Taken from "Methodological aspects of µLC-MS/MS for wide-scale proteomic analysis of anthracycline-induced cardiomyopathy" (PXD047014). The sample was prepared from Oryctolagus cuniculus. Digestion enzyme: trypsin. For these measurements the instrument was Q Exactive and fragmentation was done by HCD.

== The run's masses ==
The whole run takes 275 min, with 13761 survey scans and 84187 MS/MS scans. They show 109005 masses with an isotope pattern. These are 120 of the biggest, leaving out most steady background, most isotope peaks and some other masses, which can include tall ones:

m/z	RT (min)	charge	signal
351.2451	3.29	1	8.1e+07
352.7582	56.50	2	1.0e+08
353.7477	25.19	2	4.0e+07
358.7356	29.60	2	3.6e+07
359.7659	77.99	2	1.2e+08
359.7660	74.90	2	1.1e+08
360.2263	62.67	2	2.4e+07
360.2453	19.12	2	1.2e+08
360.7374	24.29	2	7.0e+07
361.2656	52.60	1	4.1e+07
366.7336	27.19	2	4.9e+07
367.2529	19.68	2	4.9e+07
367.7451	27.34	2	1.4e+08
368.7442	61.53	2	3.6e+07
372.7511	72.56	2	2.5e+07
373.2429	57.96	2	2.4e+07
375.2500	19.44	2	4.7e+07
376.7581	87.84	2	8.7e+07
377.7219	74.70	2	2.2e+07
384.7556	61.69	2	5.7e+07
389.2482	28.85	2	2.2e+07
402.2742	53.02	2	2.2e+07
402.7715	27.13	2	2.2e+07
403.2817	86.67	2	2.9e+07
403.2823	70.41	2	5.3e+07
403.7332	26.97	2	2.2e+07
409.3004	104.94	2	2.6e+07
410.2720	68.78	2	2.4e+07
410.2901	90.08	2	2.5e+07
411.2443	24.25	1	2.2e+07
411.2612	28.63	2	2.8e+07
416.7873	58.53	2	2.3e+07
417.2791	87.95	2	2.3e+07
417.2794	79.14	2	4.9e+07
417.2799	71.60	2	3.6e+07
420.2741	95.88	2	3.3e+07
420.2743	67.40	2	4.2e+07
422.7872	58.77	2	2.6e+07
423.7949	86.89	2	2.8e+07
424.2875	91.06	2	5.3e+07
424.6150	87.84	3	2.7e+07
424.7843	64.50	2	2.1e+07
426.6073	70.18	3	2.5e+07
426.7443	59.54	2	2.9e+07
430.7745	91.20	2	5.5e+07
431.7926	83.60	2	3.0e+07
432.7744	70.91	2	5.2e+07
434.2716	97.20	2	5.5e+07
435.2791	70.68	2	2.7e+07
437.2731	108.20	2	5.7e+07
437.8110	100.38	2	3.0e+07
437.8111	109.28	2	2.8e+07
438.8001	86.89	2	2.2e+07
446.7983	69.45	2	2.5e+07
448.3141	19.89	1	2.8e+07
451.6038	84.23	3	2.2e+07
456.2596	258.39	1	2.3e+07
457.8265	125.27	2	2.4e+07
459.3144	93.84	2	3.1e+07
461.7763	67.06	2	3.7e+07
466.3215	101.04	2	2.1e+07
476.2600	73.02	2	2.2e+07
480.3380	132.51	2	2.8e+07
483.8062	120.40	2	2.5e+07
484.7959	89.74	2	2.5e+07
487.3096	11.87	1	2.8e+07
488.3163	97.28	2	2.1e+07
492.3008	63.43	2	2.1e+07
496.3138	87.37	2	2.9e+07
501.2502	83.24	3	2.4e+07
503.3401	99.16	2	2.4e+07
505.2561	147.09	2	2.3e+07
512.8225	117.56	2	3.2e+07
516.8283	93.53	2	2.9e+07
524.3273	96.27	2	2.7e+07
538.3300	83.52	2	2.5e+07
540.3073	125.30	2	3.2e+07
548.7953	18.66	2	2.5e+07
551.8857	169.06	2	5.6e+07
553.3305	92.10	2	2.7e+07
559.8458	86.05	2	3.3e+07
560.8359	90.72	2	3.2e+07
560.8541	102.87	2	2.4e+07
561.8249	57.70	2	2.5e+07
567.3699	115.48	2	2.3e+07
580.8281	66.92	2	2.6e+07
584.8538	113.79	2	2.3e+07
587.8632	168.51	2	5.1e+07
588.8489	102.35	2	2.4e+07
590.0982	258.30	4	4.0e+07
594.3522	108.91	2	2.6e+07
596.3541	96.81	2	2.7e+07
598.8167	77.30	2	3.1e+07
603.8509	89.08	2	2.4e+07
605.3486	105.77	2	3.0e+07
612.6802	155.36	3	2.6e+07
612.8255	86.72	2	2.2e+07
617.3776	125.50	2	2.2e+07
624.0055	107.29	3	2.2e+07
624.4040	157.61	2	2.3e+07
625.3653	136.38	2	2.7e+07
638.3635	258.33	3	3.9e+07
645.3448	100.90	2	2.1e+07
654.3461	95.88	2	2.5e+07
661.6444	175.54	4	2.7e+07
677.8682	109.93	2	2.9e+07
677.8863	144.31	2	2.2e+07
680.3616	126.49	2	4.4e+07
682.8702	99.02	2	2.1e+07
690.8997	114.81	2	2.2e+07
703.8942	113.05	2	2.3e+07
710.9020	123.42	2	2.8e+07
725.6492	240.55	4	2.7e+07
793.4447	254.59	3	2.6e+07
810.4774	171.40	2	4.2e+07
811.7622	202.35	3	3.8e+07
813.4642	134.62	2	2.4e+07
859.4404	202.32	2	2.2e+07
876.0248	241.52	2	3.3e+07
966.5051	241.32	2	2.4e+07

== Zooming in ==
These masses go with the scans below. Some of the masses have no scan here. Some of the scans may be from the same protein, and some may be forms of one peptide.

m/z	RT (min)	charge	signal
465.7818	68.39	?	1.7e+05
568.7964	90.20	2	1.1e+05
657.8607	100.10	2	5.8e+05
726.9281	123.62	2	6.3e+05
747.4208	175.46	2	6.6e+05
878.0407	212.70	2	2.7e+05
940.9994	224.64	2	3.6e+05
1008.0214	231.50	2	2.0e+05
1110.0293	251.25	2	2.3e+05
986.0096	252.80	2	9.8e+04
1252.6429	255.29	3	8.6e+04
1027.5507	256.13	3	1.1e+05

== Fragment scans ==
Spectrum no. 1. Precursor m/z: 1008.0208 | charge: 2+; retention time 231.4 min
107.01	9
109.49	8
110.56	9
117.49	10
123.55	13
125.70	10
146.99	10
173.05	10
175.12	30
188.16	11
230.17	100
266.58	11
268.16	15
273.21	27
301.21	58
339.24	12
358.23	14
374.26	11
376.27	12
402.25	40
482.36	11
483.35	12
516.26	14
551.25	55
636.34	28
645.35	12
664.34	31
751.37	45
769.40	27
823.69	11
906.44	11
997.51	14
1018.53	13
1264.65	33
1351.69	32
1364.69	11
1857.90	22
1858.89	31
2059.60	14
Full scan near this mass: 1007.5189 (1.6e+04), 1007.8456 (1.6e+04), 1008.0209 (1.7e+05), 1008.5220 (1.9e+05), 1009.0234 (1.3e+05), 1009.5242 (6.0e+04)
First choice: [TMT6plex]-ATC[Methylthio]ISPGLVETQFAFR
Conf.: near certain, 99%
Source protein: Dehydrogenase/reductase SDR family member 11 (DHRS11, A0A2Z6DUF7)
Peak annotations: 230.17 -> cleaved tag; 301.21 -> b1; 551.25 -> b3; 751.37 -> b5; 402.25 -> b2; 1264.65 -> y11; 1351.69 -> y12; 664.34 -> b4; 175.12 -> y1; 636.34 -> a4; 769.40 -> y6; 273.21 -> a1; 268.16 -> int. PGL; 997.51 -> y8; 1018.53 -> b8; 374.26 -> a2

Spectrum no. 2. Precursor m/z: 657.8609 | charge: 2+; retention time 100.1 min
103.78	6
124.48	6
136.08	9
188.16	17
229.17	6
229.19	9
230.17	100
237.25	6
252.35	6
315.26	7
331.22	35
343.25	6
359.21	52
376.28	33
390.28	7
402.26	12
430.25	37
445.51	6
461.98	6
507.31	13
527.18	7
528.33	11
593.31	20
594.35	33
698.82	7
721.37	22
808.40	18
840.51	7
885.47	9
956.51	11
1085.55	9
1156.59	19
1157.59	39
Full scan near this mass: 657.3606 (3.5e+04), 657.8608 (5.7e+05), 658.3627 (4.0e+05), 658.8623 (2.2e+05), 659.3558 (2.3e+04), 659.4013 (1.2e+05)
First choice: [TMT6plex]-EAYQSMK[TMT6plex]
Conf.: near certain, 99%
Source protein: Dehydrogenase/reductase SDR family member 11 (DHRS11, A0A2Z6DUF7)
Peak annotations: 230.17 -> cleaved tag; 359.21 -> b1; 430.25 -> b2; 331.22 -> a1; 376.28 -> y1; 594.35 -> y3; 721.37 -> b4; 593.31 -> b3; 808.40 -> b5; 507.31 -> y2; 402.26 -> a2; 956.51 -> y6; 885.47 -> y5; 136.08 -> immonium Y

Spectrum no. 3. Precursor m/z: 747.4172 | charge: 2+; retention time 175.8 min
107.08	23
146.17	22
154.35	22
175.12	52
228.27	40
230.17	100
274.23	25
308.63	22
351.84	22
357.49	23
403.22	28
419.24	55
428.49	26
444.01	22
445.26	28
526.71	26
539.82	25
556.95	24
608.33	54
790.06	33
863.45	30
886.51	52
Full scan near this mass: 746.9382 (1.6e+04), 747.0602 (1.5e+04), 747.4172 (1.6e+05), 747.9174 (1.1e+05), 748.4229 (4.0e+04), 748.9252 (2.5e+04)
First choice: [TMT6plex]-SAGYPGTLVPFR
Conf.: very likely, 90%
Source protein: Dehydrogenase/reductase SDR family member 11 (DHRS11, A0A2Z6DUF7)
Peak annotations: 230.17 -> cleaved tag; 419.24 -> y3; 608.33 -> b4; 175.12 -> y1; 886.51 -> y8; 863.45 -> b7; 445.26 -> b3

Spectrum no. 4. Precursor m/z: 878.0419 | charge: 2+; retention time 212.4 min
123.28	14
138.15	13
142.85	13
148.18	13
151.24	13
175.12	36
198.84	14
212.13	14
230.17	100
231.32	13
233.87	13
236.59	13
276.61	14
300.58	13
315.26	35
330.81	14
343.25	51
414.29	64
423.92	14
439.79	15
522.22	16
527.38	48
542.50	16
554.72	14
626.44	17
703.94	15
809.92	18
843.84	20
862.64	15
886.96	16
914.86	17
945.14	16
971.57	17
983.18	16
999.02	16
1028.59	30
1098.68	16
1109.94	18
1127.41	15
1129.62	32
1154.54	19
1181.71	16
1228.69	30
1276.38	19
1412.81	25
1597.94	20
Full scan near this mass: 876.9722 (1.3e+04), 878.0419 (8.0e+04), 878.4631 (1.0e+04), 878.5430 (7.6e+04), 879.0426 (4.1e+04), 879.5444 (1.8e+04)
First choice: [TMT6plex]-LALVTGASVGIGAAVAR
Conf.: near certain, 99%
Source protein: Dehydrogenase/reductase SDR family member 11 (DHRS11, A0A2Z6DUF7)
Peak annotations: 230.17 -> cleaved tag; 414.29 -> b2; 343.25 -> b1; 527.38 -> b3; 175.12 -> y1; 315.26 -> a1; 1129.62 -> y13; 1228.69 -> y14; 1028.59 -> y12; 1412.81 -> y16; 626.44 -> b4; 971.57 -> y11; 1098.68 -> b10

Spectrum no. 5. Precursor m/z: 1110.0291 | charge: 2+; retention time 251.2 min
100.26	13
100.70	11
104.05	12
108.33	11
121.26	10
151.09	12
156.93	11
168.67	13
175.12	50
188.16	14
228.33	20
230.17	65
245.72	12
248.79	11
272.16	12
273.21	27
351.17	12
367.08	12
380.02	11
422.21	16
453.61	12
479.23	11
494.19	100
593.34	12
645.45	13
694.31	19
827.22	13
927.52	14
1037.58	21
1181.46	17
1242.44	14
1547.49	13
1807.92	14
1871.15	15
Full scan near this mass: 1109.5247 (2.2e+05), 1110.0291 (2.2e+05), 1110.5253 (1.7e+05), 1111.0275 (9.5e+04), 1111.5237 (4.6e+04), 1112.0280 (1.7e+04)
First choice: [TMT6plex]-C[Methylthio]DLSNEEDILSMFSAIR as its M+1 isotope
Conf.: very likely, 85%
Source protein: Dehydrogenase/reductase SDR family member 11 (DHRS11, A0A2Z6DUF7)
Peak annotations: 494.19 -> b2; 230.17 -> cleaved tag; 175.12 -> y1; 1037.58 -> y9; 694.31 -> b4; 1181.46 -> b8; 593.34 -> y5; 104.05 -> immonium M; 272.16 -> int. SAI; 351.17 -> a1; 479.23 -> int. LSMF

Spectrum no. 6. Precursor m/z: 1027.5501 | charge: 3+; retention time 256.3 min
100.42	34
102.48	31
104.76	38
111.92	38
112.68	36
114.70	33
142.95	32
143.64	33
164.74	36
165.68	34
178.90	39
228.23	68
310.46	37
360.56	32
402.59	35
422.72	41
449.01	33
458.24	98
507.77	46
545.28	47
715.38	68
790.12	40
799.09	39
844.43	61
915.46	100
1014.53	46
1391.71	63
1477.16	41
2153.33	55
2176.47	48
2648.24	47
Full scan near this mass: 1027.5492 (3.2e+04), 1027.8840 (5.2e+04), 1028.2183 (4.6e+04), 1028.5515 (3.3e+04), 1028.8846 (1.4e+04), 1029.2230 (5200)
First choice: [TMT6plex]-AEDVAEAVIYVLSTPPHVQIGDIQMR
Conf.: toss-up, 60%
Source protein: Dehydrogenase/reductase SDR family member 11 (DHRS11, A0A2Z6DUF7), if the peptide is right
Peak annotations: 915.46 -> b7; 715.38 -> b5; 844.43 -> b6; 545.28 -> b3; 1014.53 -> b8

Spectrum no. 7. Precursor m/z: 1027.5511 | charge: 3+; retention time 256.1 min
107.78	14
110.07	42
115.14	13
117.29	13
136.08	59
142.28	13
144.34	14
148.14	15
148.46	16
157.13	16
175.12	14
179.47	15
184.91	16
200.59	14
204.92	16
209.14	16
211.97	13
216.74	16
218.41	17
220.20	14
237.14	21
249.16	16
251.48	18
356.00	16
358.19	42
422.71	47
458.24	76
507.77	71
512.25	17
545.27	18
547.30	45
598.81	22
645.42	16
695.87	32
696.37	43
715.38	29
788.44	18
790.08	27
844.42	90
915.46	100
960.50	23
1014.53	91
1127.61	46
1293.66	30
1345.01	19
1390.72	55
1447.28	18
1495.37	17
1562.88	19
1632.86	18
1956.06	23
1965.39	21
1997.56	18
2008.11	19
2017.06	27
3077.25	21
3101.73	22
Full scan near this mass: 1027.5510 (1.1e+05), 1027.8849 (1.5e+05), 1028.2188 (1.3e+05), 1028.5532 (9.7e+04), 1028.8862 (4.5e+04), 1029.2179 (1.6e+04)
First choice: [TMT6plex]-AEDVAEAVIYVLSTPPHVQIGDIQMR
Conf.: very likely, 90%
Source protein: Dehydrogenase/reductase SDR family member 11 (DHRS11, A0A2Z6DUF7)
Peak annotations: 915.46 -> b7; 1014.53 -> b8; 844.42 -> b6; 136.08 -> immonium Y; 1390.72 -> y12; 1127.61 -> b9; 547.30 -> y4; 696.37 -> y12 2+ M+1; 110.07 -> immonium H; 695.87 -> y12 2+; 1293.66 -> y11; 715.38 -> b5; 960.50 -> y8; 598.81 -> y10 2+; 237.14 -> int. HV; 545.27 -> b3; 209.14 -> int. HV-CO; 175.12 -> y1

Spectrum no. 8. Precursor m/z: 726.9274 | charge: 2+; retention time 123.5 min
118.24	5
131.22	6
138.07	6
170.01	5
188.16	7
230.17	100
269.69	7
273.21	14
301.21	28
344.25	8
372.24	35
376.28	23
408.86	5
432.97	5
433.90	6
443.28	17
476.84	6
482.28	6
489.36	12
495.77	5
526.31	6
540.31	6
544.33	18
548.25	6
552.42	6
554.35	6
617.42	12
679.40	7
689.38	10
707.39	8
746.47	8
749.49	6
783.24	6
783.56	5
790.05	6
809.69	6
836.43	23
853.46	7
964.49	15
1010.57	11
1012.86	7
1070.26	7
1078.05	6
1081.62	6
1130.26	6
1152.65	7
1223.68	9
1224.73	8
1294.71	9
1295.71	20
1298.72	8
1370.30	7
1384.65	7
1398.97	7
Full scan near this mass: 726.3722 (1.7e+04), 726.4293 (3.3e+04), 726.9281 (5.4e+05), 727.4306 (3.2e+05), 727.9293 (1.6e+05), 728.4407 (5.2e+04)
First choice: [TMT6plex]-AAATYEQIK[TMT6plex]
Conf.: near certain, 99%
Source protein: Dehydrogenase/reductase SDR family member 11 (DHRS11, A0A2Z6DUF7)
Peak annotations: 230.17 -> cleaved tag; 372.24 -> b2; 301.21 -> b1; 836.43 -> b6; 376.28 -> y1; 544.33 -> b4; 443.28 -> b3; 964.49 -> b7; 273.21 -> a1; 617.42 -> y3; 489.36 -> y2; 1010.57 -> y6; 689.38 -> b5-H2O; 707.39 -> b5; 746.47 -> y4; 344.25 -> a2; 1152.65 -> y8; 679.40 -> a5; 1081.62 -> y7; 526.31 -> b4-H2O

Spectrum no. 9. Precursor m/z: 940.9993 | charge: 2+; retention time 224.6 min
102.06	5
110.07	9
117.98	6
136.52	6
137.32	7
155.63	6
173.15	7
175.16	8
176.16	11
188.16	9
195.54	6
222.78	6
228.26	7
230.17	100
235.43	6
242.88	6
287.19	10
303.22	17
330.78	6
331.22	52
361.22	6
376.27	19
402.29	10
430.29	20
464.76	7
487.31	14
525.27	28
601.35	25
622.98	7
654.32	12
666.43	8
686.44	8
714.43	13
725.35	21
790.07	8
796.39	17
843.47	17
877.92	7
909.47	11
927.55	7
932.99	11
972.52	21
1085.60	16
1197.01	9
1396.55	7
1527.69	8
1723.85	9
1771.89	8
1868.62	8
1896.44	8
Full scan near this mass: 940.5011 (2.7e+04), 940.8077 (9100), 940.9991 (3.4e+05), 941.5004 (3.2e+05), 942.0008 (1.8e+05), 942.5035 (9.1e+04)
First choice: [TMT6plex]-TVGNIEELAAEC[Methylthio]K[TMT6plex]
Conf.: near certain, 99%
Source protein: Dehydrogenase/reductase SDR family member 11 (DHRS11, A0A2Z6DUF7)
Peak annotations: 230.17 -> cleaved tag; 331.22 -> b1; 525.27 -> y2; 601.35 -> b4; 972.52 -> b7; 725.35 -> y4; 430.29 -> b2; 376.27 -> y1; 843.47 -> b6; 303.22 -> a1; 796.39 -> y5; 1085.60 -> b8; 487.31 -> b3; 714.43 -> b5; 654.32 -> y3; 909.47 -> y6; 402.29 -> a2; 686.44 -> a5; 102.06 -> immonium E

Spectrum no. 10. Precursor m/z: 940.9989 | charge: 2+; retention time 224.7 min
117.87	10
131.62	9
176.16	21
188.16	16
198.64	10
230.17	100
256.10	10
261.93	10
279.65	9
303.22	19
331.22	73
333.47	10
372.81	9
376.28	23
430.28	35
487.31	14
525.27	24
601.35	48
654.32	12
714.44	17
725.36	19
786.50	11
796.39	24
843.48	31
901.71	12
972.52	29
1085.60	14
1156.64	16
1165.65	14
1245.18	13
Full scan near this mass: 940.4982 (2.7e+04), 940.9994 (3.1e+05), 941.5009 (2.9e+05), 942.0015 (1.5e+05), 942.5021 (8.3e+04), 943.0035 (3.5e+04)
The same precursor as scan 9 and at about the same time. Recurring here: that scan's b6, b7, b8, y1, y2, y3, y4 and y5.
First choice: [TMT6plex]-TVGNIEELAAEC[Methylthio]K[TMT6plex]
Conf.: near certain, 99%
Source protein: Dehydrogenase/reductase SDR family member 11 (DHRS11, A0A2Z6DUF7)
Peak annotations: 230.17 -> cleaved tag; 331.22 -> b1; 601.35 -> b4; 430.28 -> b2; 843.48 -> b6; 972.52 -> b7; 525.27 -> y2; 796.39 -> y5; 376.28 -> y1; 303.22 -> a1; 725.36 -> y4; 714.44 -> b5; 1156.64 -> b9; 487.31 -> b3; 1085.60 -> b8; 654.32 -> y3

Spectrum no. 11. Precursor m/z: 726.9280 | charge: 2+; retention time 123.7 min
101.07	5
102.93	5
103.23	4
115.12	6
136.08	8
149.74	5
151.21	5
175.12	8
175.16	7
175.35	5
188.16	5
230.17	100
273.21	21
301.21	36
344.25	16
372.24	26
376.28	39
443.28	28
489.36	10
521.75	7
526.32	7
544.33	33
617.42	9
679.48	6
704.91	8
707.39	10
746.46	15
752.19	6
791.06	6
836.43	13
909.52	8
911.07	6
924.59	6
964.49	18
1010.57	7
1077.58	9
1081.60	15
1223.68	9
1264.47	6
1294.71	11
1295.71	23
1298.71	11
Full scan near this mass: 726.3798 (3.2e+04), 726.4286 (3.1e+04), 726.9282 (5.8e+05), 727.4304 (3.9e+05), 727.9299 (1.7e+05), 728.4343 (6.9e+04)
The same precursor as scan 8 and at about the same time. Shared peaks include that scan's b6, b7, y1, y2, y3, y4, y6 and y7.
First choice: [TMT6plex]-AAATYEQIK[TMT6plex]
Conf.: near certain, 99%
Source protein: Dehydrogenase/reductase SDR family member 11 (DHRS11, A0A2Z6DUF7)
Peak annotations: 230.17 -> cleaved tag; 376.28 -> y1; 301.21 -> b1; 544.33 -> b4; 443.28 -> b3; 372.24 -> b2; 273.21 -> a1; 964.49 -> b7; 344.25 -> a2; 746.46 -> y4; 1081.60 -> y7; 836.43 -> b6; 489.36 -> y2; 707.39 -> b5; 1077.58 -> b8; 617.42 -> y3; 909.52 -> y5; 136.08 -> immonium Y; 526.32 -> b4-H2O; 1010.57 -> y6; 101.07 -> immonium Q

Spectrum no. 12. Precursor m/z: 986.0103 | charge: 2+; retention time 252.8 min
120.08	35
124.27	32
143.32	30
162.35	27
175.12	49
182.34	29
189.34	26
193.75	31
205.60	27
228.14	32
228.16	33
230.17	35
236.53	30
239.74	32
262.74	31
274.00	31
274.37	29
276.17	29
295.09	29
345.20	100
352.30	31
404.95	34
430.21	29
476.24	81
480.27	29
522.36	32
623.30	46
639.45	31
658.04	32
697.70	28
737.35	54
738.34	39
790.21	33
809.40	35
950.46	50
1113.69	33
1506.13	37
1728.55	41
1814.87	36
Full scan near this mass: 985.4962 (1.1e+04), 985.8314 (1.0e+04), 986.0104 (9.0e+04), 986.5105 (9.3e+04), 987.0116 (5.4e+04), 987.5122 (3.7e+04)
First choice: [TMT6plex]-DMFNVNVLALSIC[Methylthio]TR
Conf.: near certain, 99%
Source protein: Dehydrogenase/reductase SDR family member 11 (DHRS11, A0A2Z6DUF7)
Peak annotations: 345.20 -> b1; 476.24 -> b2; 737.35 -> b4; 950.46 -> b6; 175.12 -> y1; 623.30 -> b3; 230.17 -> cleaved tag; 809.40 -> y7; 120.08 -> immonium F; 276.17 -> y2

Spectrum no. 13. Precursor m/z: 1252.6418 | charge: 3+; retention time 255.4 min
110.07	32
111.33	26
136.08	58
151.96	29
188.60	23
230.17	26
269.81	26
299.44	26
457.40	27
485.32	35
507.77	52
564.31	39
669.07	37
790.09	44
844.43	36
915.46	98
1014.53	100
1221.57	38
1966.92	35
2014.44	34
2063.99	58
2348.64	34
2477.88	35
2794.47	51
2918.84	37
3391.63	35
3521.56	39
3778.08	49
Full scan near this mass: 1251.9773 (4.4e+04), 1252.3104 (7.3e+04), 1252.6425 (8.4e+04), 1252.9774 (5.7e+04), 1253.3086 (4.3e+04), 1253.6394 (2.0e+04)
First choice: [TMT6plex]-AEDVAEAVIYVLSTPPHVQIGDIQMRPTEQMS as its M+2 isotope
Conf.: toss-up, 55%
Source protein: Dehydrogenase/reductase SDR family member 11 (DHRS11, A0A2Z6DUF7), if the peptide is right
Peak annotations: 1014.53 -> b8; 915.46 -> b7; 2063.99 -> y18; 136.08 -> immonium Y; 844.43 -> b6; 1966.92 -> y17; 110.07 -> immonium H; 230.17 -> cleaved tag

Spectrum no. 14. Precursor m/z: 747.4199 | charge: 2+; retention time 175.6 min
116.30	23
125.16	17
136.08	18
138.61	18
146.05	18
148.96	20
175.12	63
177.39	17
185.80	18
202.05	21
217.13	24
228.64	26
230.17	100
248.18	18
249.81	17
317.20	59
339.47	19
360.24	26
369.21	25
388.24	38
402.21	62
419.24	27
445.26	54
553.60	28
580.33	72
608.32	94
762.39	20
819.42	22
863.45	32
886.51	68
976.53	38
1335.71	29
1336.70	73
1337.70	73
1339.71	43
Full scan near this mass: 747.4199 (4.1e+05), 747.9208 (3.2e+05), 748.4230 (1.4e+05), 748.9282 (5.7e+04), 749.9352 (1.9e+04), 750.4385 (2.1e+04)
Same precursor as scan 3 and at about the same time. Recurring here: that scan's b3, b4, b7, y1, y3 and y8.
First choice: [TMT6plex]-SAGYPGTLVPFR
Conf.: near certain, 99%
Source protein: Dehydrogenase/reductase SDR family member 11 (DHRS11, A0A2Z6DUF7)
Peak annotations: 230.17 -> cleaved tag; 608.32 -> b4; 580.33 -> a4; 886.51 -> y8; 175.12 -> y1; 402.21 -> y3-NH3; 317.20 -> b1; 445.26 -> b3; 388.24 -> b2; 976.53 -> b8; 863.45 -> b7; 419.24 -> y3; 360.24 -> a2; 369.21 -> int. PGTL; 762.39 -> b6; 136.08 -> immonium Y

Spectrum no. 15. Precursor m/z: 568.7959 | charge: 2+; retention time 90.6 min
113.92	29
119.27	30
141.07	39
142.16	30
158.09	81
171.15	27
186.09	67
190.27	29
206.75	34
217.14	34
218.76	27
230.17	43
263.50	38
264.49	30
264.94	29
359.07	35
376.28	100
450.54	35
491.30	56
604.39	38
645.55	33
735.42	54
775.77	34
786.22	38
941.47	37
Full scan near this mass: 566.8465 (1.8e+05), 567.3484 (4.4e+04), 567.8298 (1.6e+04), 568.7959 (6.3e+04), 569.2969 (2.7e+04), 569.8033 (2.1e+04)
First choice: unassigned

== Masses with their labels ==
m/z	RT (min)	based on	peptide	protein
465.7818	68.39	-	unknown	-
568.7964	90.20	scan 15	unknown	-
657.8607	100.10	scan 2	[TMT6plex]-EAYQSMK[TMT6plex]	DHRS11
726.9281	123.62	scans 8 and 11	[TMT6plex]-AAATYEQIK[TMT6plex]	DHRS11
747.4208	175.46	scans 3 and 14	[TMT6plex]-SAGYPGTLVPFR	DHRS11
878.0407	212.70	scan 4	[TMT6plex]-LALVTGASVGIGAAVAR	DHRS11
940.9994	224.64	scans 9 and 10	[TMT6plex]-TVGNIEELAAEC[Methylthio]K[TMT6plex]	DHRS11
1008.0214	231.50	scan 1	[TMT6plex]-ATC[Methylthio]ISPGLVETQFAFR	DHRS11
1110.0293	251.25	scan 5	[TMT6plex]-C[Methylthio]DLSNEEDILSMFSAIR as its M+1 isotope	DHRS11
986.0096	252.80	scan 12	[TMT6plex]-DMFNVNVLALSIC[Methylthio]TR	DHRS11
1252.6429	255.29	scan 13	[TMT6plex]-AEDVAEAVIYVLSTPPHVQIGDIQMRPTEQMS as its M+2 isotope (uncertain)	DHRS11, if the peptide is right
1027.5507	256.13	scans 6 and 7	[TMT6plex]-AEDVAEAVIYVLSTPPHVQIGDIQMR	DHRS11

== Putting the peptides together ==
- Scans 1, 2, 3, 4, 5, 7, 8, 9, 10, 11, 12 and 14: 9 peptides of Dehydrogenase/reductase SDR family member 11 (DHRS11, A0A2Z6DUF7). These scans cover residues 13-29, 44-85, 116-137, 193-208, 217-225 and 229-254 of its 260 residues. Scans 6 and 13 may belong here too.